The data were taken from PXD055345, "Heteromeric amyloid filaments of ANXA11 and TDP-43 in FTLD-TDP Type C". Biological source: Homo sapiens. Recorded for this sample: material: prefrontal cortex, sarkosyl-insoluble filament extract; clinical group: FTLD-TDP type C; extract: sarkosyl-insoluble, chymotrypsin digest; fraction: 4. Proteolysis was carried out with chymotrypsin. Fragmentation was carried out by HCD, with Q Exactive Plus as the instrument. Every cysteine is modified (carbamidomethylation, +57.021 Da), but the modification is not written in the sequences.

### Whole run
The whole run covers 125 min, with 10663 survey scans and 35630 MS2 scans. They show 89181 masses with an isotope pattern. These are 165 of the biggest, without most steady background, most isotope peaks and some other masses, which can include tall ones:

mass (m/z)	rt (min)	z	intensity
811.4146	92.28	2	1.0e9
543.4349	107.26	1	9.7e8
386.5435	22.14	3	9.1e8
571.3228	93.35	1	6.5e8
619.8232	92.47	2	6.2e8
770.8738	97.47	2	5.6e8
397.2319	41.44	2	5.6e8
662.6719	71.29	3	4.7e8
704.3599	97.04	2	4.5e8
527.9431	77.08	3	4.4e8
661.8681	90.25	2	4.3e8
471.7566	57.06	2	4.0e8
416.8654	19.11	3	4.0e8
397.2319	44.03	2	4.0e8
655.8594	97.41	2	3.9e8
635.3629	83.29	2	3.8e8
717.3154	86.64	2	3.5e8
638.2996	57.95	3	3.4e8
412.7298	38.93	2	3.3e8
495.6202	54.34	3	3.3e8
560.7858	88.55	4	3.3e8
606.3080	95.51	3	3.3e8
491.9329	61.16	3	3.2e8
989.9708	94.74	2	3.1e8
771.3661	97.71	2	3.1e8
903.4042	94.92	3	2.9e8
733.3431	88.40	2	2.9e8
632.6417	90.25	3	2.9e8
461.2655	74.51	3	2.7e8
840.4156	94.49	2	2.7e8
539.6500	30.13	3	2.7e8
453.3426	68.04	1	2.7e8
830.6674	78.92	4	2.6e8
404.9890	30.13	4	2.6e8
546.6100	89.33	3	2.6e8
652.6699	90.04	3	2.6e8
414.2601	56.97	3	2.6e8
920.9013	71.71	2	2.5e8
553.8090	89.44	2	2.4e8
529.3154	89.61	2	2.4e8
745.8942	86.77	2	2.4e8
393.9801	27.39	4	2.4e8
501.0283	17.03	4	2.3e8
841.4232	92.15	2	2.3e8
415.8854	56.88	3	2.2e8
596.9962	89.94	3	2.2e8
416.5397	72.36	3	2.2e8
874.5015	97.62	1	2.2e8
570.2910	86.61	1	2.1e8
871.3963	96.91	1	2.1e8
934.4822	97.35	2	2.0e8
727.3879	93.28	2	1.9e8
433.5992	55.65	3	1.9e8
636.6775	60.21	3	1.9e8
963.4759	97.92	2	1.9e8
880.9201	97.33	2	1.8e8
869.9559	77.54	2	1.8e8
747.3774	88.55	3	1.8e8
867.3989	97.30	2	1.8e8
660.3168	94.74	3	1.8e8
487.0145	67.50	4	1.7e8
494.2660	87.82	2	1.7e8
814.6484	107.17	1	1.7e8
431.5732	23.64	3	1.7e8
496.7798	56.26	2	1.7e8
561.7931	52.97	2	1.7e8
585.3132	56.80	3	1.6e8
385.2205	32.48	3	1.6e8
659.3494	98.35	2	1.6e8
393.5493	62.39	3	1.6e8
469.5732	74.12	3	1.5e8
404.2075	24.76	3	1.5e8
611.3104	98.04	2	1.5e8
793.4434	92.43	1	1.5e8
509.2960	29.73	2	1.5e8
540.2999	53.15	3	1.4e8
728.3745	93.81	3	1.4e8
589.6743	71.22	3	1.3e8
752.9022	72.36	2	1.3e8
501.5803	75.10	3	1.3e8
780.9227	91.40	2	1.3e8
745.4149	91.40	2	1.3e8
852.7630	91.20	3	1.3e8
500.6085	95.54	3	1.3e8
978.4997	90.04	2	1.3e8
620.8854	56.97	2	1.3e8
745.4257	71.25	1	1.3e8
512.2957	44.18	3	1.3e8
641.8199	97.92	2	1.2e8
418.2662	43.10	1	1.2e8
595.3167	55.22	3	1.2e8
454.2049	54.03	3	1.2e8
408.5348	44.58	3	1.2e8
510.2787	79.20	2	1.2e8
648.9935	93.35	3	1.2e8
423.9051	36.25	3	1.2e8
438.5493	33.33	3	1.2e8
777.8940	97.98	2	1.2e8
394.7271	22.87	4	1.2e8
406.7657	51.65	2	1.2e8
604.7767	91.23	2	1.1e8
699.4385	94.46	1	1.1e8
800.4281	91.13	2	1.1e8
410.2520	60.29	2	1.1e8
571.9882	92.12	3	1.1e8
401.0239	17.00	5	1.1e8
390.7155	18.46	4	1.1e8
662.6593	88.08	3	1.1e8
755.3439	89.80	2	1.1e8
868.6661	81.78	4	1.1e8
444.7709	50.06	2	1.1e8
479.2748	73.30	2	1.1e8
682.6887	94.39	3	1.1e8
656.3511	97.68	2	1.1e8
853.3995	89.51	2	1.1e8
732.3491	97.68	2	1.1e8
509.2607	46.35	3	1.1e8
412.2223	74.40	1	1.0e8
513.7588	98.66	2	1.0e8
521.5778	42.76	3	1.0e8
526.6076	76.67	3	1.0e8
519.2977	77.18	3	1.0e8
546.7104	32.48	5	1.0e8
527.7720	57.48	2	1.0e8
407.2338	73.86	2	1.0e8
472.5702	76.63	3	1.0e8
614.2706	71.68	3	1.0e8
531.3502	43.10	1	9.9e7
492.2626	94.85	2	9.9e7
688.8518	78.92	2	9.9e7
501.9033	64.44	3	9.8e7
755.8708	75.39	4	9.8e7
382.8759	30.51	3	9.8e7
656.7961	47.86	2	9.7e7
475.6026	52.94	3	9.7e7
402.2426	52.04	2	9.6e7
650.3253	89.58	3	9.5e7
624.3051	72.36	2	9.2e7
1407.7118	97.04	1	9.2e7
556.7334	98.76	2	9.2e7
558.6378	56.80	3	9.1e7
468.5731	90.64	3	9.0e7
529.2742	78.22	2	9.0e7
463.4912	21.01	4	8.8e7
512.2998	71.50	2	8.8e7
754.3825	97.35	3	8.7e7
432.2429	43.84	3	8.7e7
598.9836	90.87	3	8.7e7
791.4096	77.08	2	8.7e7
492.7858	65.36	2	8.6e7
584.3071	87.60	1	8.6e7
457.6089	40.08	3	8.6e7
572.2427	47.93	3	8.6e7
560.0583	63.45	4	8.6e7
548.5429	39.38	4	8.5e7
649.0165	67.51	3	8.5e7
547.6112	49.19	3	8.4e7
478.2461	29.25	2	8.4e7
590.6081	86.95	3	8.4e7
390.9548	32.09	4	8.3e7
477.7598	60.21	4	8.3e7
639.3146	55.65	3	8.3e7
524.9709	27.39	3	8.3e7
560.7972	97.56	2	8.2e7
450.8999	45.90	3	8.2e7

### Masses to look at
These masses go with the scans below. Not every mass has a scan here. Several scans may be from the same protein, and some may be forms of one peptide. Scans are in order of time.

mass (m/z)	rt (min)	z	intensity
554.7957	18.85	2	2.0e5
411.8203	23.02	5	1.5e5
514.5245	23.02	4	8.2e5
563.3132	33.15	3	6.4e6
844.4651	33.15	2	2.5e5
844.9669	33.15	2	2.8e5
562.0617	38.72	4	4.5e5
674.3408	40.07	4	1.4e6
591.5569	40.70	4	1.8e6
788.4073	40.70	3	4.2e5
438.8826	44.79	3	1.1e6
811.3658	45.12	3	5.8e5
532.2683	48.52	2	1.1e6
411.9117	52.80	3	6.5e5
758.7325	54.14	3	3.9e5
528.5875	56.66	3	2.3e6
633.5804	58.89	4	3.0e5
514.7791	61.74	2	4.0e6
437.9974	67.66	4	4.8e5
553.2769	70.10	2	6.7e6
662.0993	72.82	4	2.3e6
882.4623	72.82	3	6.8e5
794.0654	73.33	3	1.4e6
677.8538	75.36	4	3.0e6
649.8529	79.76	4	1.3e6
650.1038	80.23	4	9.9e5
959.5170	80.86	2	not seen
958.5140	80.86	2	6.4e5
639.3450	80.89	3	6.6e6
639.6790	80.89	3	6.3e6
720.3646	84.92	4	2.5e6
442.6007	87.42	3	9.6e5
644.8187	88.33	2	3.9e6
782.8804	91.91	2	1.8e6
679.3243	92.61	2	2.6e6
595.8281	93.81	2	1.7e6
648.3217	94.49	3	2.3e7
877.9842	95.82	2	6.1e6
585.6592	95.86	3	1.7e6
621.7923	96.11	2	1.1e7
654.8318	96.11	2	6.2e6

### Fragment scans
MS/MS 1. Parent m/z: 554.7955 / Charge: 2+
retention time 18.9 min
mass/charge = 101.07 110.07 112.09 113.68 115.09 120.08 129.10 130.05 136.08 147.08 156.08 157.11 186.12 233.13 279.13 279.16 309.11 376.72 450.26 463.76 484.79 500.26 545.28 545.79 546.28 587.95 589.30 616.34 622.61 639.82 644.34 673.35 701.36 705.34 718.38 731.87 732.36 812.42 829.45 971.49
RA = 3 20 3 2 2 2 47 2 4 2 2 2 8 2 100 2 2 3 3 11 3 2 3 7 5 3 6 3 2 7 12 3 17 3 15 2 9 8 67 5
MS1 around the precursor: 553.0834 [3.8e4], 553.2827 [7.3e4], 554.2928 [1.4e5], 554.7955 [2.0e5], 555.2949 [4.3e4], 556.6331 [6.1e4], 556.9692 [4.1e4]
Match: RALSSEGKPY as its M+1 isotope - 0.85
Assigned peaks: [(279.13, "y2 +PY"), (644.34, "b6"), (701.36, "b7 +G"), (829.45, "b8 +K"), (463.76, "b9(2+) +P"), (812.42, "b8-17"), (616.34, "a6"), (545.28, "p-18(2+)"), (186.12, "GK internal"), (112.09, "imm R-17"), (136.08, "imm Y"), (545.79, "p-18(2+)+i")]

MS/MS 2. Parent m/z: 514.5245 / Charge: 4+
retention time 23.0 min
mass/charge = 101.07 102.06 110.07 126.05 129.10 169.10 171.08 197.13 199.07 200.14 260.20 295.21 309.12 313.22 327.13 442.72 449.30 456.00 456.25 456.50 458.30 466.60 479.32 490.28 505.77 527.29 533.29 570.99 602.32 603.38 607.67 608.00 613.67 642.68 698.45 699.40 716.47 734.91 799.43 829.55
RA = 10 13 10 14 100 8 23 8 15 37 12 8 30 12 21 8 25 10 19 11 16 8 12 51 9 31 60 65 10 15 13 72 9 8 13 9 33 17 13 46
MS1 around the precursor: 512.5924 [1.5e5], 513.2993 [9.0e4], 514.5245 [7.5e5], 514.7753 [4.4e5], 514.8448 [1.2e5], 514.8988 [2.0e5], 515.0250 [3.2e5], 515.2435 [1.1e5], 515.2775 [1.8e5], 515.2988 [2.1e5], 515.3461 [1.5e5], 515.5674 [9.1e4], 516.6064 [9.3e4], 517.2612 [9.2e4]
Match: ESQLEATKRKHQEIRAM - 0.99
Assigned peaks: [(490.28, "y4"), (442.72, "y7(2+) +HQE"), (699.40, "y11(2+)"), (466.60, "y11(3+)"), (734.91, "y12(2+) +A"), (799.43, "y13(2+) +E"), (533.29, "y13(3+)"), (570.99, "y14(3+) +L"), (613.67, "y15(3+) +Q"), (642.68, "y16(3+) +S"), (199.07, "b2-18"), (327.13, "b3-18"), (102.06, "a1"), (101.07, "imm Q"), (110.07, "imm H")]

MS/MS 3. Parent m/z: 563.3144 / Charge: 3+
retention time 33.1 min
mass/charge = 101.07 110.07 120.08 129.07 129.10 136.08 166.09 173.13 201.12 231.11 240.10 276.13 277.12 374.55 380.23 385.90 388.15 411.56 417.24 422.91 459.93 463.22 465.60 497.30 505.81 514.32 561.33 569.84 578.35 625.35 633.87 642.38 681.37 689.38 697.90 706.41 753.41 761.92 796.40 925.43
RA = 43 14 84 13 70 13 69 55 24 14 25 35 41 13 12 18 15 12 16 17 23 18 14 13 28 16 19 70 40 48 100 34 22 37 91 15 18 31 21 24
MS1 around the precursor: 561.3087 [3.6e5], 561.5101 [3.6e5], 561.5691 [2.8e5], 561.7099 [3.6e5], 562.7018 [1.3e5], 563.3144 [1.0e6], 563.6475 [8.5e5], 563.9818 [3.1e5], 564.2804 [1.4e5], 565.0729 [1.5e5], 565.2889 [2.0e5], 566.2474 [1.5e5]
Match: KGIKLREANQQQQF - 0.90
Assigned peaks: [(166.09, "y1 +F"), (505.81, "b9(2+)"), (569.84, "b10(2+) +Q"), (633.87, "b11(2+) +Q"), (697.90, "b12(2+) +Q"), (761.92, "b13(2+) +Q"), (276.13, "y2-18"), (277.12, "y2-17"), (497.30, "b9-17(2+)"), (561.33, "b10-17(2+)"), (625.35, "b11-17(2+)"), (689.38, "b12-17(2+)"), (753.41, "b13-17(2+)"), (101.07, "imm Q"), (120.08, "imm F")]

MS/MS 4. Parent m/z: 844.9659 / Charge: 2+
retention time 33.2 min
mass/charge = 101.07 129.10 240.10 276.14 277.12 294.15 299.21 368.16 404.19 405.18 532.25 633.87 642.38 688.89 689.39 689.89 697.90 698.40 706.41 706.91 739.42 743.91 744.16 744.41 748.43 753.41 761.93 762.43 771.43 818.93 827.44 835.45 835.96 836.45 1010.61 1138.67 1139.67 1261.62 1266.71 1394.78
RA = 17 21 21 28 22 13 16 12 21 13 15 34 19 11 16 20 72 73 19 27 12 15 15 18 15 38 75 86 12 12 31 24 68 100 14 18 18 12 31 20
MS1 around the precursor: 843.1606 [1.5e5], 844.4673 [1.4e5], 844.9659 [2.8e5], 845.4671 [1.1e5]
Match: KGIKLREANQQQQF as its M+1 isotope - 0.99
Assigned peaks: [(294.15, "y2 +QF"), (1261.62, "y10"), (299.21, "b3 +KGI"), (1010.61, "b9"), (1138.67, "b10 +Q"), (1266.71, "b11 +Q"), (633.87, "b11(2+)"), (1394.78, "b12 +Q"), (697.90, "b12(2+)"), (761.93, "b13(2+) +Q"), (276.14, "y2-18"), (277.12, "y2-17"), (404.19, "y3-18"), (405.18, "y3-17"), (532.25, "y4-18"), (688.89, "b12-18(2+)"), (689.39, "b12-17(2+)"), (753.41, "b13-17(2+)"), (835.45, "p-18(2+)"), (835.96, "p-17(2+)"), (101.07, "imm Q"), (689.89, "b12-17(2+)+i"), (698.40, "b12(2+)+i"), (762.43, "b13(2+)+i"), (836.45, "p-17(2+)+i"), (1139.67, "b10+i")]

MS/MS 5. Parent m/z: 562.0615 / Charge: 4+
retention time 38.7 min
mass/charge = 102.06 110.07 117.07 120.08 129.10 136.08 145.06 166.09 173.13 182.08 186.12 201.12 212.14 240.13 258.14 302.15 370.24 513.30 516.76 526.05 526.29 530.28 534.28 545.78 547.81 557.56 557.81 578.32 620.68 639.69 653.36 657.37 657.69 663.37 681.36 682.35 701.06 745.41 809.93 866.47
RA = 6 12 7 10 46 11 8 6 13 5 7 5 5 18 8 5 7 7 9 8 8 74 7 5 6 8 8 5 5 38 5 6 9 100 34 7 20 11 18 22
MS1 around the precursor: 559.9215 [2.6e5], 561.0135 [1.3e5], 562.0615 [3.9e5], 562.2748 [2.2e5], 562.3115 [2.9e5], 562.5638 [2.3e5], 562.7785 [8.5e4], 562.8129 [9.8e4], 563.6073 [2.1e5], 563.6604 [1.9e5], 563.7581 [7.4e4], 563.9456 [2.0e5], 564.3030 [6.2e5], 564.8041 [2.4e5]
Match: GSIAGKLEKGTITQNERRSVT - 0.90
Assigned peaks: [(545.78, "y9(2+)"), (681.36, "y12(2+) +GTI"), (745.41, "y13(2+) +K"), (809.93, "y14(2+) +E"), (866.47, "y15(2+) +L"), (620.68, "y16(3+) +K"), (639.69, "y17(3+) +G"), (663.37, "y18(3+) +A"), (701.06, "y19(3+) +I"), (526.05, "y19(4+)"), (547.81, "y20(4+) +S"), (145.06, "b2 +GS"), (258.14, "b3 +I"), (102.06, "y1-18"), (201.12, "y2-18"), (240.13, "b3-18"), (117.07, "a2"), (557.56, "p-18(4+)"), (557.81, "p-17(4+)"), (186.12, "GK internal"), (370.24, "IAGK internal"), (526.29, "y19(4+)+i")]

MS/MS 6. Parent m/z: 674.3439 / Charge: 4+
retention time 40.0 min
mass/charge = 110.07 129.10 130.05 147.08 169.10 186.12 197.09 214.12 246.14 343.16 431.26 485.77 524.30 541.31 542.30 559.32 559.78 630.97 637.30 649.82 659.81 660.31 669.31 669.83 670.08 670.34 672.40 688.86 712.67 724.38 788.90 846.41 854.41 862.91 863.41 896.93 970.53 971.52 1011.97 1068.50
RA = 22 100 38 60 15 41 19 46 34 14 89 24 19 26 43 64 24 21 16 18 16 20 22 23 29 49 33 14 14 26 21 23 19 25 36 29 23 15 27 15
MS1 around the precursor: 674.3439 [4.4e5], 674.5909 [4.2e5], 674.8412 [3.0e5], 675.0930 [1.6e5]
Match: VNEKMKTATDEAYKDPSNLQGKVQ - 0.90
Assigned peaks: [(147.08, "y1 +Q"), (246.14, "y2 +V"), (431.26, "y4 +GK"), (559.32, "y5 +Q"), (672.40, "y6 +L"), (970.53, "y9 +PSN"), (485.77, "y9(2+)"), (688.86, "y12(2+) +YKD"), (724.38, "y13(2+) +A"), (788.90, "y14(2+) +E"), (846.41, "y15(2+) +D"), (896.93, "y16(2+) +T"), (214.12, "b2 +VN"), (343.16, "b3 +E"), (559.78, "b10(2+)"), (862.91, "b15(2+)"), (1011.97, "b18(2+) +PSN"), (1068.50, "b19(2+) +L"), (712.67, "b19(3+)"), (130.05, "y1-17"), (542.30, "y5-17"), (197.09, "b2-17"), (854.41, "b15-17(2+)"), (186.12, "a2"), (669.83, "p-18(4+)"), (670.08, "p-17(4+)"), (670.34, "p-17(4+)+i"), (863.41, "b15(2+)+i")]

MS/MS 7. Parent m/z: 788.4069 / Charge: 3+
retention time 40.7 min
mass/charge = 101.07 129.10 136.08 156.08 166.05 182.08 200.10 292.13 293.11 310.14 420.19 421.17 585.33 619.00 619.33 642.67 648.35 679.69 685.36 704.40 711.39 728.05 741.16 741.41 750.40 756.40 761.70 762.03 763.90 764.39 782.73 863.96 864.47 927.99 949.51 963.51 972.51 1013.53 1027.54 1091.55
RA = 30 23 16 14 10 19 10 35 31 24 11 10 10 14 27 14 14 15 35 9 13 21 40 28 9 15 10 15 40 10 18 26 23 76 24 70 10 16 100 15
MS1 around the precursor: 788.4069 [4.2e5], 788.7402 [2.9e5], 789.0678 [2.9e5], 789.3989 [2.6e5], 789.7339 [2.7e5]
Match: KAKASQRRQDLEDSLQAQQY - 0.90
Assigned peaks: [(182.08, "y1 +Y"), (310.14, "y2 +Q"), (585.33, "b10(2+)"), (763.90, "b13(2+) +LED"), (863.96, "b15(2+) +SL"), (927.99, "b16(2+) +Q"), (963.51, "b17(2+) +A"), (1027.54, "b18(2+) +Q"), (292.13, "y2-18"), (293.11, "y2-17"), (420.19, "y3-18"), (421.17, "y3-17"), (782.73, "p-17(3+)"), (200.10, "QA internal"), (101.07, "imm Q"), (136.08, "imm Y")]

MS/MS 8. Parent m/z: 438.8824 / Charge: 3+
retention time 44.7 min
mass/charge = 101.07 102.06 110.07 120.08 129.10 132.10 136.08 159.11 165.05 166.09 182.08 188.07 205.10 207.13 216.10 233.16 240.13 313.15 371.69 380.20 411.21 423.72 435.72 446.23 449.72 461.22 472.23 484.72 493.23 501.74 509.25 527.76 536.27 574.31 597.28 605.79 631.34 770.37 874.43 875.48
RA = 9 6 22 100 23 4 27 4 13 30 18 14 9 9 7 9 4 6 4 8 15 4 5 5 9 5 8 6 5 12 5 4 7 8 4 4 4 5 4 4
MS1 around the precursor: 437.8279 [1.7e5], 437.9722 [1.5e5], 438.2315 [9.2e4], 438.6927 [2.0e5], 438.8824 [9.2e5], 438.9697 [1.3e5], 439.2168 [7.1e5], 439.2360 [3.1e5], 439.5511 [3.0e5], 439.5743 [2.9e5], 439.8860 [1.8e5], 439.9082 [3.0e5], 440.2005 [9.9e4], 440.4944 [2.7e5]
Match: NESHRLHQFF - 0.90
Assigned peaks: [(166.09, "y1 +F"), (313.15, "y2 +F"), (536.27, "y8(2+)"), (874.43, "b7"), (501.74, "b8(2+) +Q"), (527.76, "y8-17(2+)"), (493.23, "b8-17(2+)"), (216.10, "a2"), (101.07, "imm Q"), (102.06, "imm E"), (110.07, "imm H"), (120.08, "imm F")]

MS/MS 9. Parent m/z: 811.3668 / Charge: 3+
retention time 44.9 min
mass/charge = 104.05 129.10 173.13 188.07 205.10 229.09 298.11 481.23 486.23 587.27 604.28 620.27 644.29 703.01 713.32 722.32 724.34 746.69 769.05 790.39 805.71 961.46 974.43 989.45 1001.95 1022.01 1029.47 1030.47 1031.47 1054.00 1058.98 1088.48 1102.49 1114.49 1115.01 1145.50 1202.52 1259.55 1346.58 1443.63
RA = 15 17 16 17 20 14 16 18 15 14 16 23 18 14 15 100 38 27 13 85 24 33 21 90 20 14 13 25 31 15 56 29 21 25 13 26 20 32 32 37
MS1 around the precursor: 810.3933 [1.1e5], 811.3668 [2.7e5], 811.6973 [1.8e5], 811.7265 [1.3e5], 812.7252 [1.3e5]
Match: GGGGSGGGGR[Dimethyl]GGFPSGGGGGGGQQRAGDW - 0.80
Assigned peaks: [(205.10, "y1 +W"), (604.28, "y5"), (974.43, "y9"), (1031.47, "y10 +G"), (1088.48, "y11 +G"), (1145.50, "y12 +G"), (1202.52, "y13 +G"), (1259.55, "y14 +G"), (1346.58, "y15 +S"), (1443.63, "y16 +P"), (722.32, "y16(2+)"), (1001.95, "y22(2+)"), (1030.47, "y23(2+) +G"), (1058.98, "y24(2+) +G"), (1102.49, "y25(2+) +S"), (229.09, "b4"), (989.45, "b13"), (587.27, "b15(2+) +PS"), (644.29, "b17(2+) +GG"), (1114.49, "b28(2+)"), (713.32, "y16-18(2+)"), (298.11, "b5-18"), (486.23, "b13-18(2+)"), (961.46, "a13")]

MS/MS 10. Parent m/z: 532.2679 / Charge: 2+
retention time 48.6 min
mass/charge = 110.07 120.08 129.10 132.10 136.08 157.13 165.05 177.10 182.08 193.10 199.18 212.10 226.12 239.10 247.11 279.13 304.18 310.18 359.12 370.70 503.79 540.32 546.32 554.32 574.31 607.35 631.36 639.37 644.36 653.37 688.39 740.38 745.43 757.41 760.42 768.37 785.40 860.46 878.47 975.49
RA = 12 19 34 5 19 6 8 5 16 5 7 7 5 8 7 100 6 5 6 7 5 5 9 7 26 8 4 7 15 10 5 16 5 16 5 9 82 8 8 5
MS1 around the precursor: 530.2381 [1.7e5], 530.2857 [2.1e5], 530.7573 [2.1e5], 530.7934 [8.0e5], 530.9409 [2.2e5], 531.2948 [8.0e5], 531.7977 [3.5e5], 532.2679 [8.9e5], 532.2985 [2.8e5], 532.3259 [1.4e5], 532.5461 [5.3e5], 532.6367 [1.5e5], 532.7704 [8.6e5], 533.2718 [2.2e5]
Match: AQRAFPNPY - 0.90
Assigned peaks: [(182.08, "y1 +Y"), (279.13, "y2 +P"), (574.31, "b5"), (785.40, "b7 +PN"), (768.37, "b7-17"), (546.32, "a5"), (757.41, "a7"), (212.10, "PN internal"), (120.08, "imm F"), (136.08, "imm Y")]

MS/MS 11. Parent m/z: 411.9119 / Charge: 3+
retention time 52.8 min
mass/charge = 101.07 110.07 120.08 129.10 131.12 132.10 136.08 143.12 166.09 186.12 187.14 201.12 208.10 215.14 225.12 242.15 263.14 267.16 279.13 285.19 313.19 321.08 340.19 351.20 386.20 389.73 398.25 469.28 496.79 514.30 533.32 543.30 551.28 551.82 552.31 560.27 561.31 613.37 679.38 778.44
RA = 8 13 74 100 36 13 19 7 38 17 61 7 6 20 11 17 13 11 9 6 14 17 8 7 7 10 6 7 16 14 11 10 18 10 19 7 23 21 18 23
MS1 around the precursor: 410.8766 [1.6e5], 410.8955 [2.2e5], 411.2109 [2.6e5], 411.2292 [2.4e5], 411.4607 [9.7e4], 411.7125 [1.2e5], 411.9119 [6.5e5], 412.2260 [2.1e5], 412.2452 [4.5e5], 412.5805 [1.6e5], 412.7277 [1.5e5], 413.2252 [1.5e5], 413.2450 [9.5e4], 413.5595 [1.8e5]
Match: LQTIVKAEGKF - 0.99
Assigned peaks: [(166.09, "y1 +F"), (351.20, "y3 +GK"), (551.28, "y5 +AE"), (679.38, "y6 +K"), (340.19, "y6(2+)"), (778.44, "y7 +V"), (389.73, "y7(2+)"), (496.79, "y9(2+) +TI"), (242.15, "b2 +LQ"), (551.82, "y10-18(2+)"), (552.31, "y10-17(2+)"), (225.12, "b2-17"), (386.20, "KAEG internal"), (101.07, "imm Q"), (120.08, "imm F")]

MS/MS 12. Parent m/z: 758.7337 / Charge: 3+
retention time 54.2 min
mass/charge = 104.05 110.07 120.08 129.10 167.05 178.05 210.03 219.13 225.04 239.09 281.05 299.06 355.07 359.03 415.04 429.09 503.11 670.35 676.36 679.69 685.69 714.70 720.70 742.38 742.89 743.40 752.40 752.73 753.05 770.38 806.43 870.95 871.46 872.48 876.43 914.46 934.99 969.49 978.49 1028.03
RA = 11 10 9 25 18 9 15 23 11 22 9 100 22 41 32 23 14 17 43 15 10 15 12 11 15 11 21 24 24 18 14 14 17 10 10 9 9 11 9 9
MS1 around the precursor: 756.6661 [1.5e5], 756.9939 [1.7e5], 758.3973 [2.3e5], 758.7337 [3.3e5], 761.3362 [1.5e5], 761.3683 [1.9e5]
Match: RQEQIDNQTRITKEAGSVSL as its M+1 isotope - 0.90
Assigned peaks: [(219.13, "y2 +SL"), (752.40, "y14(2+)"), (770.38, "b6"), (742.38, "b12(2+)"), (806.43, "b13(2+) +K"), (870.95, "b14(2+) +E"), (934.99, "b16(2+) +AG"), (978.49, "b17(2+) +S"), (1028.03, "b18(2+) +V"), (743.40, "y14-18(2+)"), (969.49, "b17-18(2+)"), (752.73, "p-17(3+)"), (742.89, "b12(2+)+i"), (871.46, "b14(2+)+i")]

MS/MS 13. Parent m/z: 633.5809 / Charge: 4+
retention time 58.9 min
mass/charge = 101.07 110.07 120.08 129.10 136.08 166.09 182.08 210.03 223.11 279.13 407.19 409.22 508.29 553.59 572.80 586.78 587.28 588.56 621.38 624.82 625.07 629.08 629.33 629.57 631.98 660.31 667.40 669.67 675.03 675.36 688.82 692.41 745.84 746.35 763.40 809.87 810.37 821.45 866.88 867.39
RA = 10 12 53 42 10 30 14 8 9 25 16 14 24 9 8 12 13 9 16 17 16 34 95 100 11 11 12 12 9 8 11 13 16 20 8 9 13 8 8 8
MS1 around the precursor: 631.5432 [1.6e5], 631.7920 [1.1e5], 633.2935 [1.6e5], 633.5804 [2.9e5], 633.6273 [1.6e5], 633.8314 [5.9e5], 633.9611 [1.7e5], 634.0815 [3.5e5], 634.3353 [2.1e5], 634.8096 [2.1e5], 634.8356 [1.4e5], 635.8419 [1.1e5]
Match: QDAGHFDAENIKKKQEALVARY - 0.90
Assigned peaks: [(182.08, "y1 +Y"), (409.22, "y3 +AR"), (508.29, "y4 +V"), (692.41, "y6 +AL"), (821.45, "y7 +E"), (667.40, "y11(2+)"), (675.03, "y17(3+)"), (101.07, "a1"), (629.08, "p-18(4+)"), (629.33, "p-17(4+)"), (110.07, "imm H"), (120.08, "imm F"), (136.08, "imm Y"), (629.57, "p-17(4+)+i")]

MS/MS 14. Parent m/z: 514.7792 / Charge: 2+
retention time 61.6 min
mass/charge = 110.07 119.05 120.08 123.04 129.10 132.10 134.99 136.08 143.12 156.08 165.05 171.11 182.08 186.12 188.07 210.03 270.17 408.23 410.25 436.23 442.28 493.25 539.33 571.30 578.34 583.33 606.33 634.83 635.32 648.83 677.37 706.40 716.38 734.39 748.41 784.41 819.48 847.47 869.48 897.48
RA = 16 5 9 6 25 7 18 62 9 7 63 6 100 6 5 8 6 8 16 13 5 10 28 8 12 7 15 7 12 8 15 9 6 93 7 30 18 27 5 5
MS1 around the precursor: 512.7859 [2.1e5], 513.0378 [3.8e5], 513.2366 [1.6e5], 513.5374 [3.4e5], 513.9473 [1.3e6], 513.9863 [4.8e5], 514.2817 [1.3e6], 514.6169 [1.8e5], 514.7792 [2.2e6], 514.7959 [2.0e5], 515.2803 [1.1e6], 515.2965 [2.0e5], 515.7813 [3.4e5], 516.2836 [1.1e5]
Match: VGAAHGLAGIY - 0.99
Assigned peaks: [(182.08, "y1 +Y"), (436.23, "b5"), (493.25, "b6 +G"), (606.33, "b7 +L"), (677.37, "b8 +A"), (734.39, "b9 +G"), (847.47, "b10 +I"), (716.38, "b9-18"), (129.10, "a2"), (408.23, "a5"), (578.34, "a7"), (706.40, "a9"), (819.48, "a10"), (143.12, "GL-28 internal"), (171.11, "GL internal"), (110.07, "imm H"), (136.08, "imm Y")]

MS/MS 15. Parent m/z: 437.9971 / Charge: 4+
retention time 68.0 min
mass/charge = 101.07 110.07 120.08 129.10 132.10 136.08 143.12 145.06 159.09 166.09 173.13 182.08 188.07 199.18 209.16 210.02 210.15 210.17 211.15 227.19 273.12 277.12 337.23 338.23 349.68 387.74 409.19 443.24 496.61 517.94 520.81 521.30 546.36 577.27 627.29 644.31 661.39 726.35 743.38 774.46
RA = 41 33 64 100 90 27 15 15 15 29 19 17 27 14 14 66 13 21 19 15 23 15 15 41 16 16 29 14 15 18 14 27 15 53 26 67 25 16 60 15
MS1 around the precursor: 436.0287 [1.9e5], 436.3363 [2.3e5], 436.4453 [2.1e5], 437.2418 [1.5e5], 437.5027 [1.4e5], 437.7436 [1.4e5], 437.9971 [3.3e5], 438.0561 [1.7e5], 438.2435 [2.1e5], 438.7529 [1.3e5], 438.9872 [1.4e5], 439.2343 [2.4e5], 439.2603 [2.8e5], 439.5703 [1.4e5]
Match: AAHEPAIQGVLDTGKKL as its M+1 isotope - 0.90
Assigned peaks: [(132.10, "y1 +L"), (546.36, "y5"), (661.39, "y6 +D"), (774.46, "y7 +L"), (387.74, "y7(2+)"), (409.19, "b4"), (577.27, "b6 +PA"), (520.81, "y10-18(2+)"), (521.30, "y10-17(2+)"), (101.07, "imm Q"), (110.07, "imm H")]

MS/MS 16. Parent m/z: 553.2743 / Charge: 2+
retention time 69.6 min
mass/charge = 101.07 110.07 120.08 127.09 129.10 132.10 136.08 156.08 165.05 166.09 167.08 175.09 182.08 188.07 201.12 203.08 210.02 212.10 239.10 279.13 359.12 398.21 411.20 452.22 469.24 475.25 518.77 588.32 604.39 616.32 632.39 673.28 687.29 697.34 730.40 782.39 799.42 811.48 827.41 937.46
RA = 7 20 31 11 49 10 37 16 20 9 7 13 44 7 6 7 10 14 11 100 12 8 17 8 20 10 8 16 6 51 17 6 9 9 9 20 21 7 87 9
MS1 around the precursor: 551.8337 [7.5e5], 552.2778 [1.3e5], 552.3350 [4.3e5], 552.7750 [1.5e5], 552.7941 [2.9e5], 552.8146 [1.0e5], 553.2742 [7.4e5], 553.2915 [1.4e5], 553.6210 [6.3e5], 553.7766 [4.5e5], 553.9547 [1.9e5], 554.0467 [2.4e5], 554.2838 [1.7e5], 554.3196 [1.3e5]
Compared with scan 10, this peptide measures about 42.01 Da heavier. Shared peaks include that scan's y1 and y2. Moved by the same mass: scan 10's b5 to 616.32, b7 to 827.41.
Match: [Acetyl]-AQRAFPNPY - 0.99
Assigned peaks: [(182.08, "y1 +Y"), (279.13, "y2 +P"), (398.21, "b3 +[Acetyl]-AQR"), (616.32, "b5 +AF"), (827.41, "b7 +PN"), (452.22, "b4-17"), (588.32, "a5"), (799.42, "a7"), (212.10, "PN internal"), (101.07, "imm Q"), (120.08, "imm F"), (136.08, "imm Y")]

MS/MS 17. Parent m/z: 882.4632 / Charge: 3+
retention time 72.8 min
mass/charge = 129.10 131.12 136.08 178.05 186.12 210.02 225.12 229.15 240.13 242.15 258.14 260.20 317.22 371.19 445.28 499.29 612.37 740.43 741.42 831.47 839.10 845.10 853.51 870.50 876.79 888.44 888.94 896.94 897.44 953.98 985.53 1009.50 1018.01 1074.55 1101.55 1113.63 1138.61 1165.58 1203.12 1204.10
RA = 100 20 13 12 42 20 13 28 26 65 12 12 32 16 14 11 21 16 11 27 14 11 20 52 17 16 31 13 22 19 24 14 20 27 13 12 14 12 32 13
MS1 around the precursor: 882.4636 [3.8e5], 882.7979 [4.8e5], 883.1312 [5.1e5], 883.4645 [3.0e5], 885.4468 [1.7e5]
Match: IQEKLQIASDENYKDPTNLQGKL - 0.99
Assigned peaks: [(260.20, "y2 +KL"), (317.22, "y3 +G"), (445.28, "y4 +Q"), (870.50, "y8"), (985.53, "y9 +D"), (1113.63, "y10 +K"), (896.94, "y16(2+)"), (242.15, "b2 +IQ"), (371.19, "b3 +E"), (499.29, "b4 +K"), (612.37, "b5 +L"), (740.43, "b6 +Q"), (853.51, "b7 +I"), (888.44, "b15(2+)"), (225.12, "b2-17"), (876.79, "p-17(3+)"), (186.12, "GK internal"), (240.13, "EK-18 internal"), (258.14, "EK internal"), (136.08, "imm Y"), (888.94, "b15(2+)+i"), (897.44, "y16(2+)+i")]

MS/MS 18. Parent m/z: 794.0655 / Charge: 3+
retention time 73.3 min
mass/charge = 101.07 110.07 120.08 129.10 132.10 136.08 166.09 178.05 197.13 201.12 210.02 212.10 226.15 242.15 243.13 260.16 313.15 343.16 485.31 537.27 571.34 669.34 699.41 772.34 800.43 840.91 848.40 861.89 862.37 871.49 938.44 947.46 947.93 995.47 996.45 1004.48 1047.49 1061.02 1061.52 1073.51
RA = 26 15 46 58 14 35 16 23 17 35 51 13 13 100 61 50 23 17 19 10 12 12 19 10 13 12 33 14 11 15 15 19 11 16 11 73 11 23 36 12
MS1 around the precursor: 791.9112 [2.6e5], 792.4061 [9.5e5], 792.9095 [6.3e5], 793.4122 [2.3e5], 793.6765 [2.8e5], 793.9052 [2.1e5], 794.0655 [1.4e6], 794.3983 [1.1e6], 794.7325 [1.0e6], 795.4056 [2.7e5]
Match: ISEKLQTASDESYKDPTNIQL - 0.99
Assigned peaks: [(132.10, "y1 +L"), (260.16, "y2 +Q"), (201.12, "b2 +IS"), (571.34, "b5 +EKL"), (699.41, "b6 +Q"), (871.49, "b8 +TA"), (537.27, "b10(2+) +SD"), (848.40, "b15(2+)"), (947.46, "b17(2+) +PT"), (1004.48, "b18(2+) +N"), (1061.02, "b19(2+) +I"), (242.15, "y2-18"), (243.13, "y2-17"), (938.44, "b17-18(2+)"), (995.47, "b18-18(2+)"), (313.15, "PTN internal"), (101.07, "imm Q"), (136.08, "imm Y"), (1061.52, "b19(2+)+i")]

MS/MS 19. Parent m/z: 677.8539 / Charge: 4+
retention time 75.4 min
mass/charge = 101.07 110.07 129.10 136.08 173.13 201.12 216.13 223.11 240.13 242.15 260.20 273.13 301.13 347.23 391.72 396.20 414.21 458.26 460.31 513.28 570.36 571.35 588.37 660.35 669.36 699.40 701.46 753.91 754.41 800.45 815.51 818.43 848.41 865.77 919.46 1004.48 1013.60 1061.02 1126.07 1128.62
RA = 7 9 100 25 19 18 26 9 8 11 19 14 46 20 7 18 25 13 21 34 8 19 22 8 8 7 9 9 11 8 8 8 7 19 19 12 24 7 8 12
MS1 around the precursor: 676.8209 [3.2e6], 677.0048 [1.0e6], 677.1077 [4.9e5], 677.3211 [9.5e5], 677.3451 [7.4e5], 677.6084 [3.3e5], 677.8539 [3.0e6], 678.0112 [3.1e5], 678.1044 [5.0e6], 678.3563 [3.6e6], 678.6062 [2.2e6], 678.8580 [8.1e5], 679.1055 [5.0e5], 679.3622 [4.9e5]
Compared with scan 18, this peptide measures about 328.21 Da heavier. The peaks in common include that scan's b2, b5, b6, b15(2+), b18(2+) and b19(2+). Moved by the same mass: scan 18's y1 to 460.31 (y4 here), y2 to 588.37 (y5 here).
Match: ISEKLQTASDESYKDPTNIQLSKL - 0.99
Assigned peaks: [(260.20, "y2 +KL"), (347.23, "y3 +S"), (460.31, "y4 +L"), (588.37, "y5 +Q"), (701.46, "y6 +I"), (815.51, "y7 +N"), (1013.60, "y9 +PT"), (1128.62, "y10 +D"), (753.91, "y13(2+) +SYK"), (818.43, "y14(2+) +E"), (919.46, "y16(2+) +SD"), (1126.07, "y20(2+)"), (865.77, "y23(3+) +SEK"), (201.12, "b2 +IS"), (458.26, "b4 +EK"), (571.35, "b5 +L"), (699.40, "b6 +Q"), (800.45, "b7 +T"), (848.41, "b15(2+)"), (1004.48, "b18(2+) +PTN"), (1061.02, "b19(2+) +I"), (570.36, "y5-18"), (391.72, "b7-18(2+)"), (173.13, "a2"), (216.13, "SK internal"), (242.15, "LQ internal"), (101.07, "imm Q"), (136.08, "imm Y"), (754.41, "y13(2+)+i")]

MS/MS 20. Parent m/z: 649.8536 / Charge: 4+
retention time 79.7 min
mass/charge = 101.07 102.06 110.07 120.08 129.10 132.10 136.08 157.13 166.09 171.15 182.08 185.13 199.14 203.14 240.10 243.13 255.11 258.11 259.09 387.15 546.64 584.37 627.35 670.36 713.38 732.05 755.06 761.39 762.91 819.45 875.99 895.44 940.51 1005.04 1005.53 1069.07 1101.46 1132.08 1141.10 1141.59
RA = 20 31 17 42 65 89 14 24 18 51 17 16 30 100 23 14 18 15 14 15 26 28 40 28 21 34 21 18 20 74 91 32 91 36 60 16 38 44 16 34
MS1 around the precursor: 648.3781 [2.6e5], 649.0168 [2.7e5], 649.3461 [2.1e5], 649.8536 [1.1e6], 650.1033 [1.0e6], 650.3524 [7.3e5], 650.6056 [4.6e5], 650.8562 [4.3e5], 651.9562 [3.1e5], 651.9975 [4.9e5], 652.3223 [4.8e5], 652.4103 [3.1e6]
Match: VKKLDPAQSASRENLLEEQGSIAL - 0.90
Assigned peaks: [(132.10, "y1 +L"), (203.14, "y2 +A"), (584.37, "b5"), (762.91, "b14(2+)"), (819.45, "b15(2+) +L"), (546.64, "b15(3+)"), (875.99, "b16(2+) +L"), (940.51, "b17(2+) +E"), (627.35, "b17(3+)"), (1005.04, "b18(2+) +E"), (670.36, "b18(3+)"), (1069.07, "b19(2+) +Q"), (732.05, "b20(3+) +G"), (1141.10, "b21(2+) +S"), (185.13, "y2-18"), (1132.08, "b21-18(2+)"), (240.10, "EQ-18 internal"), (243.13, "LE internal"), (258.11, "EQ internal"), (259.09, "EE internal"), (387.15, "EEQ internal"), (101.07, "imm Q"), (102.06, "imm E"), (1005.53, "b18(2+)+i")]

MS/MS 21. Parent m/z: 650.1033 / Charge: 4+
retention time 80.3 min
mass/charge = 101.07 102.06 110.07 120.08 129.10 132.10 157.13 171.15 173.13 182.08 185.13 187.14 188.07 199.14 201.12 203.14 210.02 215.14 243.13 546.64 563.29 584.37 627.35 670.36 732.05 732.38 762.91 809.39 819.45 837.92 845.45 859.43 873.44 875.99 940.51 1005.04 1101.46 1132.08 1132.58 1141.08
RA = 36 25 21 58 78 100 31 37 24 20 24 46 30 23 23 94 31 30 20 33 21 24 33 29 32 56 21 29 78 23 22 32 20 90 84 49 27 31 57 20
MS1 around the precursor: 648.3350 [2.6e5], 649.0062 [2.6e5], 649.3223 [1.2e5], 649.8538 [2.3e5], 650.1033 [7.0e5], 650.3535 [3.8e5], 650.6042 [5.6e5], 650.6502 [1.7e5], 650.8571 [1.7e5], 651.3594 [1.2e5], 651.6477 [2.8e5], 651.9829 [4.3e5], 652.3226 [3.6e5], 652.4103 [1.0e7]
Match: VKKLDPAQSASRENLLEEQGSIAL as its M+1 isotope - 0.90
Assigned peaks: [(132.10, "y1 +L"), (203.14, "y2 +A"), (584.37, "b5"), (762.91, "b14(2+)"), (819.45, "b15(2+) +L"), (546.64, "b15(3+)"), (875.99, "b16(2+) +L"), (940.51, "b17(2+) +E"), (627.35, "b17(3+)"), (1005.04, "b18(2+) +E"), (670.36, "b18(3+)"), (732.05, "b20(3+) +QG"), (1141.08, "b21(2+) +S"), (185.13, "y2-18"), (1132.08, "b21-18(2+)"), (1132.58, "b21-17(2+)"), (173.13, "SI-28 internal"), (201.12, "SI internal"), (215.14, "LE-28 internal"), (243.13, "LE internal"), (101.07, "imm Q"), (102.06, "imm E")]

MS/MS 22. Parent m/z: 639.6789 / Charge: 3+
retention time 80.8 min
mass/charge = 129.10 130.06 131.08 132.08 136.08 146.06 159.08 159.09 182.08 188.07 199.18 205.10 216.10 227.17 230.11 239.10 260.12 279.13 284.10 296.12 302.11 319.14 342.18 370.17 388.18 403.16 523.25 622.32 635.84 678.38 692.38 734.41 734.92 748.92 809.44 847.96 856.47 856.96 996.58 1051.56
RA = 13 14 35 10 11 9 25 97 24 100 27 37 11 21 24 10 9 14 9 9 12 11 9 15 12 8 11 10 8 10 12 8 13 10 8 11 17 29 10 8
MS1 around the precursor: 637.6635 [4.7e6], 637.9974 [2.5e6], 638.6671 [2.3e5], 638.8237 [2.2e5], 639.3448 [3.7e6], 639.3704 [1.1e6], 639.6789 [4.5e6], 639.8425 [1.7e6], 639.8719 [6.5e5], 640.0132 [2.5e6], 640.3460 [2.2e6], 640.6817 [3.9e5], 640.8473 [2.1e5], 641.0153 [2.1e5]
Match: SATQIQVKREELITNW as its M+1 isotope - 0.99
Assigned peaks: [(205.10, "y1 +W"), (319.14, "y2 +N"), (159.08, "b2 +SA"), (260.12, "b3 +T"), (388.18, "b4 +Q"), (635.84, "b11(2+)"), (692.38, "b12(2+) +L"), (748.92, "b13(2+) +I"), (856.47, "b15(2+) +TN"), (302.11, "y2-17"), (403.16, "y3-17"), (370.17, "b4-18"), (847.96, "b15-17(2+)"), (131.08, "a2"), (199.18, "LI-28 internal"), (216.10, "TN internal"), (227.17, "LI internal"), (230.11, "TQ internal"), (159.09, "imm W"), (856.96, "b15(2+)+i")]

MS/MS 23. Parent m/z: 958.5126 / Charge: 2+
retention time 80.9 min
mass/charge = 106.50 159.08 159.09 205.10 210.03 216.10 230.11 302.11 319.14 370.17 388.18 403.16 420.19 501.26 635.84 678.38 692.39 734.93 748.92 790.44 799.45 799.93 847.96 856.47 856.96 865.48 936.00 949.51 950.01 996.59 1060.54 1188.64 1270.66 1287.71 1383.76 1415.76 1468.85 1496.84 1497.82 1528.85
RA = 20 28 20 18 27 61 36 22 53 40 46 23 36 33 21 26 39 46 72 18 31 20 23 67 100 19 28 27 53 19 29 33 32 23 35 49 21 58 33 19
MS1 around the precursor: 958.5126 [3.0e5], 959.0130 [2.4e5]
Match: SATQIQVKREELITNW - 0.99
Assigned peaks: [(205.10, "y1 +W"), (319.14, "y2 +N"), (420.19, "y3 +T"), (1060.54, "y8"), (1188.64, "y9 +K"), (1287.71, "y10 +V"), (1415.76, "y11 +Q"), (1528.85, "y12 +I"), (159.08, "b2 +SA"), (388.18, "b4 +TQ"), (501.26, "b5 +I"), (1270.66, "b11"), (635.84, "b11(2+)"), (1383.76, "b12 +L"), (692.39, "b12(2+)"), (1496.84, "b13 +I"), (748.92, "b13(2+)"), (799.45, "b14(2+) +T"), (856.47, "b15(2+) +N"), (302.11, "y2-17"), (403.16, "y3-17"), (370.17, "b4-18"), (790.44, "b14-18(2+)"), (847.96, "b15-17(2+)"), (1468.85, "a13"), (949.51, "p-18(2+)"), (950.01, "p-17(2+)"), (216.10, "TN internal"), (230.11, "TQ internal"), (159.09, "imm W"), (856.96, "b15(2+)+i")]

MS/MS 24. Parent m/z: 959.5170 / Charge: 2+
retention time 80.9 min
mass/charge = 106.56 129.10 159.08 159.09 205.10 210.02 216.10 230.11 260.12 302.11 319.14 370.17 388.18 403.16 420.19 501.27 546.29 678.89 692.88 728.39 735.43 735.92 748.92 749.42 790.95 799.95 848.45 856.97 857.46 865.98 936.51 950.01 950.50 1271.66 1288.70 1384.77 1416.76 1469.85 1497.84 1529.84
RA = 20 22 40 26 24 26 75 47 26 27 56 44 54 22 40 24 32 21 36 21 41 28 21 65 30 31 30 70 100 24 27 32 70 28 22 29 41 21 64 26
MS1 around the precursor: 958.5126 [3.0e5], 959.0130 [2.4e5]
Match: SATQIQ[Deamidated]VKREELITNW as its M+1 isotope - 0.90
Assigned peaks: [(205.10, "y1 +W"), (319.14, "y2 +N"), (420.19, "y3 +T"), (1416.76, "y11"), (1529.84, "y12 +I"), (159.08, "b2 +SA"), (260.12, "b3 +T"), (388.18, "b4 +Q"), (501.27, "b5 +I"), (857.46, "b8 +Q[Deamidated]VK"), (1271.66, "b11 +REE"), (1384.77, "b12 +L"), (692.88, "b12(2+)"), (1497.84, "b13 +I"), (749.42, "b13(2+)"), (799.95, "b14(2+) +T"), (856.97, "b15(2+) +N"), (302.11, "y2-17"), (403.16, "y3-17"), (370.17, "b4-18"), (790.95, "b14-18(2+)"), (848.45, "b15-17(2+)"), (950.01, "p-18(2+)"), (950.50, "p-17(2+)"), (216.10, "TN internal"), (230.11, "TQ internal"), (159.09, "imm W")]

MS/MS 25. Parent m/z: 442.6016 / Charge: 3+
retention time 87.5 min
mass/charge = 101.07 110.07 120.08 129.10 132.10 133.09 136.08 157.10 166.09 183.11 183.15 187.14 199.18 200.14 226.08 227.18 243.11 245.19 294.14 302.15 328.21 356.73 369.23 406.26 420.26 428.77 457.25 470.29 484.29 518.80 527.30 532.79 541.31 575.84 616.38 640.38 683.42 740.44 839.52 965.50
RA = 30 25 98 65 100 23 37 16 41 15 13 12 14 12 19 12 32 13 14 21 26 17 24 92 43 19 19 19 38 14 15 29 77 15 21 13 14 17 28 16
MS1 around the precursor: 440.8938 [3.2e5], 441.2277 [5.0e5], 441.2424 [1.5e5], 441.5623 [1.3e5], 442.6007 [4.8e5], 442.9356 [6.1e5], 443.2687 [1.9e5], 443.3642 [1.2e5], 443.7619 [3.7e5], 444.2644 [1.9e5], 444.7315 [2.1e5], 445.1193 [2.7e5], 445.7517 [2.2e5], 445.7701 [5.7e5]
Match: RGKDLIGVQNLL - 0.99
Assigned peaks: [(132.10, "y1 +L"), (245.19, "y2 +L"), (457.25, "b4"), (683.42, "b6 +LI"), (740.44, "b7 +G"), (839.52, "b8 +V"), (420.26, "b8(2+)"), (484.29, "b9(2+) +Q"), (541.31, "b10(2+) +N"), (227.18, "y2-18"), (532.79, "b10-17(2+)"), (101.07, "imm Q")]

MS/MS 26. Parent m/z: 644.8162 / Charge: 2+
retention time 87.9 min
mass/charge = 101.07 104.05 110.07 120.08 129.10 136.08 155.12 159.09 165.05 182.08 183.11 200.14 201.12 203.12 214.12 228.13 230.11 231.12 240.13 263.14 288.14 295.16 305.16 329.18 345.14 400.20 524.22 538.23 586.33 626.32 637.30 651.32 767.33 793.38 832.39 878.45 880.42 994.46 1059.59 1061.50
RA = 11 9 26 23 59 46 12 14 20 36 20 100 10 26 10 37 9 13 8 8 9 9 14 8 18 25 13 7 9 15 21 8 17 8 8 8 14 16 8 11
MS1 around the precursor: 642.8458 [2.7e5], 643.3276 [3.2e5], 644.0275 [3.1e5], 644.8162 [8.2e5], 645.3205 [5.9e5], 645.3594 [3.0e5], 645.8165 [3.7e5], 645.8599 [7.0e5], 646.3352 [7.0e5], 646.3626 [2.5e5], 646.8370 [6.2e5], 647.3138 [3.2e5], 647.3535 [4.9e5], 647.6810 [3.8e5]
Match: NLTQDMKYLY - 0.99
Assigned peaks: [(182.08, "y1 +Y"), (295.16, "y2 +L"), (586.33, "y4 +KY"), (832.39, "y6 +DM"), (1061.50, "y8 +TQ"), (228.13, "b2 +NL"), (329.18, "b3 +T"), (994.46, "b8"), (200.14, "a2"), (345.14, "TQD internal"), (538.23, "DMKY internal"), (101.07, "imm Q"), (104.05, "imm M"), (136.08, "imm Y")]

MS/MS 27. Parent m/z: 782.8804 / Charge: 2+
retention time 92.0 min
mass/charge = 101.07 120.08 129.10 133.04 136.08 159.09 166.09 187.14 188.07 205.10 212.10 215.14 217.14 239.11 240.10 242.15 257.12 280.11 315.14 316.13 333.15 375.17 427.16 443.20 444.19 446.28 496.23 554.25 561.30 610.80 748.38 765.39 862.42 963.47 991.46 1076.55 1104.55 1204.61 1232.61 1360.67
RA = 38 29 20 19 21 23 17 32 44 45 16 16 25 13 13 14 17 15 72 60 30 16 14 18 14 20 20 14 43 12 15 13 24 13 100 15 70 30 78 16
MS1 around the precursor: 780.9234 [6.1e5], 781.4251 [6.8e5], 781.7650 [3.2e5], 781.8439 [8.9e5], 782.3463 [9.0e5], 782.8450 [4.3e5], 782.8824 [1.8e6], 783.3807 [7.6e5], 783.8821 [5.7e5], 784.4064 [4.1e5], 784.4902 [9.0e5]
Match: MLFREANELQQW - 0.99
Assigned peaks: [(205.10, "y1 +W"), (333.15, "y2 +Q"), (748.38, "b6"), (862.42, "b7 +N"), (991.46, "b8 +E"), (496.23, "b8(2+)"), (1104.55, "b9 +L"), (1232.61, "b10 +Q"), (1360.67, "b11 +Q"), (315.14, "y2-18"), (316.13, "y2-17"), (443.20, "y3-18"), (444.19, "y3-17"), (217.14, "a2"), (963.47, "a8"), (1076.55, "a9"), (1204.61, "a10"), (242.15, "LQ internal"), (257.12, "QQ internal"), (101.07, "imm Q"), (120.08, "imm F"), (159.09, "imm W")]

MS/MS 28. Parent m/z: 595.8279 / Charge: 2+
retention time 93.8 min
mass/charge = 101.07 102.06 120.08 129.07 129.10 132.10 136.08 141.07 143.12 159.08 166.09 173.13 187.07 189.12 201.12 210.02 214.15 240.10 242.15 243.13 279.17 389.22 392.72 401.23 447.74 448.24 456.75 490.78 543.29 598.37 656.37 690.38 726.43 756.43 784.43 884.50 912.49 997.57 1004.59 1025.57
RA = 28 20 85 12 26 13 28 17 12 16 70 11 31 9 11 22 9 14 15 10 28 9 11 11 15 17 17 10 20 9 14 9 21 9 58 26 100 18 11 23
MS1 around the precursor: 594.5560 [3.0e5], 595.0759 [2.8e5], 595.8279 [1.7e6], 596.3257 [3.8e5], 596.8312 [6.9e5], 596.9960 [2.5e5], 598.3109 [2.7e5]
Match: ADSLRLQQLF - 0.99
Assigned peaks: [(166.09, "y1 +F"), (279.17, "y2 +L"), (1004.59, "y8"), (187.07, "b2 +AD"), (543.29, "b5 +SLR"), (656.37, "b6 +L"), (784.43, "b7 +Q"), (392.72, "b7(2+)"), (912.49, "b8 +Q"), (456.75, "b8(2+)"), (1025.57, "b9 +L"), (389.22, "y3-18"), (447.74, "b8-18(2+)"), (448.24, "b8-17(2+)"), (159.08, "a2"), (756.43, "a7"), (884.50, "a8"), (997.57, "a9"), (173.13, "SL-28 internal"), (201.12, "SL internal"), (214.15, "LQ-28 internal"), (242.15, "LQ internal"), (101.07, "imm Q"), (120.08, "imm F")]

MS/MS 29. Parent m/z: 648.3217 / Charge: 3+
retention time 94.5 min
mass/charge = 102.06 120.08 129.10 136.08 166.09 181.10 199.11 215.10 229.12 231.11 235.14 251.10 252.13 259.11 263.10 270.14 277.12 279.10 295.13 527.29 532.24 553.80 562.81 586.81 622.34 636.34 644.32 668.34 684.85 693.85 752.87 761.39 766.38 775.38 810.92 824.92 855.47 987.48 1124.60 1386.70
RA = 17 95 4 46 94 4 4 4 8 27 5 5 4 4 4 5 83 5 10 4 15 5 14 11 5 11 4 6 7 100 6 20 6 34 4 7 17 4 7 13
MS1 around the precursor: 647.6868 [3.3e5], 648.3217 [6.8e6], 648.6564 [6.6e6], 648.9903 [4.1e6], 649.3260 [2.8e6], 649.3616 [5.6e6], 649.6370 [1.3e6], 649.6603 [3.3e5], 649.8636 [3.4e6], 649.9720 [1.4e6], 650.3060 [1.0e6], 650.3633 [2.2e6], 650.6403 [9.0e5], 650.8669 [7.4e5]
Match: VDGKGRELPTAFDYVEF - 0.99
Assigned peaks: [(166.09, "y1 +F"), (295.13, "y2 +E"), (215.10, "b2 +VD"), (855.47, "b8"), (527.29, "b10(2+) +PT"), (1124.60, "b11 +A"), (562.81, "b11(2+)"), (636.34, "b12(2+) +F"), (1386.70, "b13 +D"), (693.85, "b13(2+)"), (775.38, "b14(2+) +Y"), (824.92, "b15(2+) +V"), (277.12, "y2-18"), (553.80, "b11-18(2+)"), (684.85, "b13-18(2+)"), (766.38, "b14-18(2+)"), (181.10, "PT-18 internal"), (199.11, "PT internal"), (229.12, "VE internal"), (251.10, "DY-28 internal"), (252.13, "PTA-18 internal"), (263.10, "FD internal"), (270.14, "PTA internal"), (279.10, "DY internal"), (532.24, "PTAFD internal"), (102.06, "imm E"), (120.08, "imm F"), (136.08, "imm Y")]

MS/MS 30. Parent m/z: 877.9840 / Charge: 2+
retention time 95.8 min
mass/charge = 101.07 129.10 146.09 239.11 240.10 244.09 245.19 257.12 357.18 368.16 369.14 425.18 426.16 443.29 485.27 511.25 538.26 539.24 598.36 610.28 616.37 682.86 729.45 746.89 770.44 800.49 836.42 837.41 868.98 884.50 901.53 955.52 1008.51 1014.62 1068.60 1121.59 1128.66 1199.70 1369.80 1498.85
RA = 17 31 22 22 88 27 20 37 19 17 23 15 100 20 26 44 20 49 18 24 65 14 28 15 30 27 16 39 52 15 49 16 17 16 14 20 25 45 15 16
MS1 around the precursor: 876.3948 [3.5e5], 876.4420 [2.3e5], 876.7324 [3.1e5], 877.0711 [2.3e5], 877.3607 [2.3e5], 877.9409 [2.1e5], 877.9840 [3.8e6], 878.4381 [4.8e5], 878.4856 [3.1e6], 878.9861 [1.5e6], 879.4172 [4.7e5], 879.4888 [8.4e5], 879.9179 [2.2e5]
Match: QQEGIANITALKDQLL - 0.99
Assigned peaks: [(245.19, "y2 +LL"), (616.37, "y5 +KDQ"), (729.45, "y6 +L"), (800.49, "y7 +A"), (901.53, "y8 +T"), (1014.62, "y9 +I"), (1128.66, "y10 +N"), (1199.70, "y11 +A"), (1369.80, "y13 +GI"), (1498.85, "y14 +E"), (257.12, "b2 +QQ"), (598.36, "y5-18"), (239.11, "b2-18"), (240.10, "b2-17"), (368.16, "b3-18"), (369.14, "b3-17"), (425.18, "b4-18"), (426.16, "b4-17"), (538.26, "b5-18"), (539.24, "b5-17"), (610.28, "b6-17"), (836.42, "b8-18"), (837.41, "b8-17"), (1008.51, "b10-18"), (1121.59, "b11-18"), (682.86, "b13-18(2+)"), (746.89, "b14-18(2+)"), (101.07, "a1"), (868.98, "p-18(2+)"), (244.09, "DQ internal"), (357.18, "DQL internal"), (485.27, "LKDQ internal")]

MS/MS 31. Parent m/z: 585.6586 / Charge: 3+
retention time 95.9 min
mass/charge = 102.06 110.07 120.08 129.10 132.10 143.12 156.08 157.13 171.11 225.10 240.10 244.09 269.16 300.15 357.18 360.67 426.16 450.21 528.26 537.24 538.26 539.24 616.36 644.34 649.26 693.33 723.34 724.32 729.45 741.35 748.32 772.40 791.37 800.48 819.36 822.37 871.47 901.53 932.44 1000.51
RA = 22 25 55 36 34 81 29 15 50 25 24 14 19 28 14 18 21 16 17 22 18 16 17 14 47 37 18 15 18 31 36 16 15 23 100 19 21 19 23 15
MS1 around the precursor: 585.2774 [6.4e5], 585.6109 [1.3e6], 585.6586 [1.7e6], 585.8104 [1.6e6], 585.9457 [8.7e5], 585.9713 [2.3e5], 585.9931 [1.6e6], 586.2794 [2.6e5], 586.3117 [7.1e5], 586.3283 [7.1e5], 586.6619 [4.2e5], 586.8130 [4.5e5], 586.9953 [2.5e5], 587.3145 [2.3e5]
The same neutral mass as scan 30, at another charge and at about the same time. Shared peaks include that scan's y5, y6, y7 and y8.
Match: QQEGIANITALKDQLL - 0.90
Assigned peaks: [(132.10, "y1 +L"), (616.36, "y5"), (729.45, "y6 +L"), (800.48, "y7 +A"), (901.53, "y8 +T"), (741.35, "b7"), (240.10, "b2-17"), (426.16, "b4-17"), (538.26, "b5-18"), (539.24, "b5-17"), (723.34, "b7-18"), (724.32, "b7-17"), (300.15, "EGI internal"), (357.18, "DQL internal"), (102.06, "imm E")]
Apparently also in the isolation window: FDRDDVALEGVSHFF/3 at m/z 585.28, with y3 450.21, y4 537.24, b5 649.26, y6 693.33, b6 748.32, b7 819.36, y7 822.37, b8 932.44

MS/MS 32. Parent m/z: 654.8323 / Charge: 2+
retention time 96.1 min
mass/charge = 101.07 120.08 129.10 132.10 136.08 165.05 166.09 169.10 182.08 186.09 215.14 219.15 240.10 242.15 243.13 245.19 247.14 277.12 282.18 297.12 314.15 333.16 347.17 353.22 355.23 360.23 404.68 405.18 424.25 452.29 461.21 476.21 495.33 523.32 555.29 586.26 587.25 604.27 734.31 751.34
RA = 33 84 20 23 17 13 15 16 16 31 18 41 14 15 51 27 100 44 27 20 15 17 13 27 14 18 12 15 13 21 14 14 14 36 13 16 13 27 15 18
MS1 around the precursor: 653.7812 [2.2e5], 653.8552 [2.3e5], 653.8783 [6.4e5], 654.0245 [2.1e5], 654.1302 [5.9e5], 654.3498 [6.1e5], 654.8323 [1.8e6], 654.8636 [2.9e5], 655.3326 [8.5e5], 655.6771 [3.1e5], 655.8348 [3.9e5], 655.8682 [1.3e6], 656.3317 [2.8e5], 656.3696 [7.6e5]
Match: QAFEQFGQQLL - 0.99
Assigned peaks: [(132.10, "y1 +L"), (245.19, "y2 +L"), (347.17, "b3 +QAF"), (476.21, "b4 +E"), (604.27, "b5 +Q"), (751.34, "b6 +F"), (355.23, "y3-18"), (586.26, "b5-18"), (587.25, "b5-17"), (734.31, "b6-17"), (101.07, "a1"), (314.15, "GQQ internal"), (333.16, "QFG internal"), (405.18, "FEQ internal"), (461.21, "QFGQ internal"), (120.08, "imm F")]

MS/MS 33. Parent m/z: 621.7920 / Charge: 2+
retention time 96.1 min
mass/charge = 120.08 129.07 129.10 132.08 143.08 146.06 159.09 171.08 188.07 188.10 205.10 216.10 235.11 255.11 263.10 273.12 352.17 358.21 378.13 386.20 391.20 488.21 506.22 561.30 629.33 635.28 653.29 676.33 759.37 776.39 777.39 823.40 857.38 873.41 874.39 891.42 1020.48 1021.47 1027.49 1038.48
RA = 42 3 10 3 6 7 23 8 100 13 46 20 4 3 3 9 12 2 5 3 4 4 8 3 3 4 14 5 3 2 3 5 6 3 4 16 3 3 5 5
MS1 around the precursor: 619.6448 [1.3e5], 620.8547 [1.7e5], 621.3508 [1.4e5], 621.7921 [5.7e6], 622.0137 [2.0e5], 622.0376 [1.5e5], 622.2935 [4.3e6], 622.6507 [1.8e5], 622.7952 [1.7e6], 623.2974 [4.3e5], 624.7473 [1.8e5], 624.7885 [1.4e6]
Match: NTGIKDFDFW - 0.99
Assigned peaks: [(205.10, "y1 +W"), (352.17, "y2 +F"), (857.38, "y6"), (1027.49, "y8 +GI"), (216.10, "b2 +NT"), (273.12, "b3 +G"), (386.20, "b4 +I"), (629.33, "b6 +KD"), (776.39, "b7 +F"), (891.42, "b8 +D"), (1038.48, "b9 +F"), (255.11, "b3-18"), (759.37, "b7-17"), (873.41, "b8-18"), (874.39, "b8-17"), (1020.48, "b9-18"), (1021.47, "b9-17"), (188.10, "a2"), (358.21, "a4"), (235.11, "DF-28 internal"), (263.10, "DF internal"), (378.13, "DFD internal"), (391.20, "KDF internal"), (506.22, "KDFD internal"), (120.08, "imm F"), (159.09, "imm W")]

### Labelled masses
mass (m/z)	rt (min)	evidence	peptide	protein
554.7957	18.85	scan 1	RALSSEGKPY as its M+1 isotope	SPTAN1
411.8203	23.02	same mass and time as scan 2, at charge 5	ESQLEATKRKHQEIRAM	SPTAN1
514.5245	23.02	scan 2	ESQLEATKRKHQEIRAM	SPTAN1
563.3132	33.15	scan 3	KGIKLREANQQQQF	SPTAN1
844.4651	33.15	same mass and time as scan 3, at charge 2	KGIKLREANQQQQF	SPTAN1
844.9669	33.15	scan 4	KGIKLREANQQQQF as its M+1 isotope	SPTAN1
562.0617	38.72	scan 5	GSIAGKLEKGTITQNERRSVT	ITPR1
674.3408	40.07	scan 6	VNEKMKTATDEAYKDPSNLQGKVQ	SPTAN1
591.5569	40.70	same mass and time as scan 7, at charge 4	KAKASQRRQDLEDSLQAQQY	SPTAN1
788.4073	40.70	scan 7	KAKASQRRQDLEDSLQAQQY	SPTAN1
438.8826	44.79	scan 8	NESHRLHQFF	SPTAN1
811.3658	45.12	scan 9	GGGGSGGGGR[Dimethyl]GGFPSGGGGGGGQQRAGDW (uncertain)	FUS, if the peptide is right
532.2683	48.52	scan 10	AQRAFPNPY	LANCL1
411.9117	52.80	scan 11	LQTIVKAEGKF	ITPR1
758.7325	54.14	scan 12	RQEQIDNQTRITKEAGSVSL as its M+1 isotope	SPTAN1
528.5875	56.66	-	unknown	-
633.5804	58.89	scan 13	QDAGHFDAENIKKKQEALVARY	SPTAN1
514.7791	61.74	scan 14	VGAAHGLAGIY	LANCL1
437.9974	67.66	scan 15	AAHEPAIQGVLDTGKKL as its M+1 isotope	SPTAN1
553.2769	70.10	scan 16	[Acetyl]-AQRAFPNPY	LANCL1
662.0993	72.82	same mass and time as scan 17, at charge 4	IQEKLQIASDENYKDPTNLQGKL	SPTAN1
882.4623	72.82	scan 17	IQEKLQIASDENYKDPTNLQGKL	SPTAN1
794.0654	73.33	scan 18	ISEKLQTASDESYKDPTNIQL	a variant or close relative of SPTAN1
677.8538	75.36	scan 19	ISEKLQTASDESYKDPTNIQLSKL	a variant or close relative of SPTAN1
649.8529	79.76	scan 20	VKKLDPAQSASRENLLEEQGSIAL	SPTAN1
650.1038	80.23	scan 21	VKKLDPAQSASRENLLEEQGSIAL as its M+1 isotope	SPTAN1
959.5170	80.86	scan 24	SATQIQ[Deamidated]VKREELITNW as its M+1 isotope	SPTAN1
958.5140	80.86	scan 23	SATQIQVKREELITNW	SPTAN1
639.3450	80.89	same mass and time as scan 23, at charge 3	SATQIQVKREELITNW	SPTAN1
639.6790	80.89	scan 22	SATQIQVKREELITNW as its M+1 isotope	SPTAN1
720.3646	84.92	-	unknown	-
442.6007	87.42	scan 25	RGKDLIGVQNLL	SPTAN1
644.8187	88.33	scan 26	NLTQDMKYLY	LANCL1
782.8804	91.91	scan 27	MLFREANELQQW	SPTAN1
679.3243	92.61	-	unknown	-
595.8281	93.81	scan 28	ADSLRLQQLF	SPTAN1
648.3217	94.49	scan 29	VDGKGRELPTAFDYVEF	SPTAN1
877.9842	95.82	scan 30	QQEGIANITALKDQLL	SPTAN1
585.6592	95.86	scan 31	QQEGIANITALKDQLL	SPTAN1
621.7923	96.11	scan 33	NTGIKDFDFW	SPTAN1
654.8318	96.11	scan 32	QAFEQFGQQLL	SPTAN1

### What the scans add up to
- Scans 1, 2, 3, 4, 6, 7, 8, 12, 13, 15, 17, 18, 19, 20, 21, 22, 23, 24, 25, 27, 28, 29, 30, 31, 32 and 33: 21 peptides of Spectrin alpha chain, non-erythrocytic 1 (SPTAN1, Q13813) or of its close relatives.
- Scans 5 and 11: 2 peptides of Inositol 1,4,5-trisphosphate-gated calcium channel ITPR1 (ITPR1, Q14643). These scans cover residues 454-474 and 1322-1332 of its 2758 residues.
- Scans 10, 14, 16 and 26: 3 peptides of Glutathione S-transferase LANCL1 (LANCL1, O43813). These scans cover residues 2-10, 215-225 and 337-346 of its 399 residues.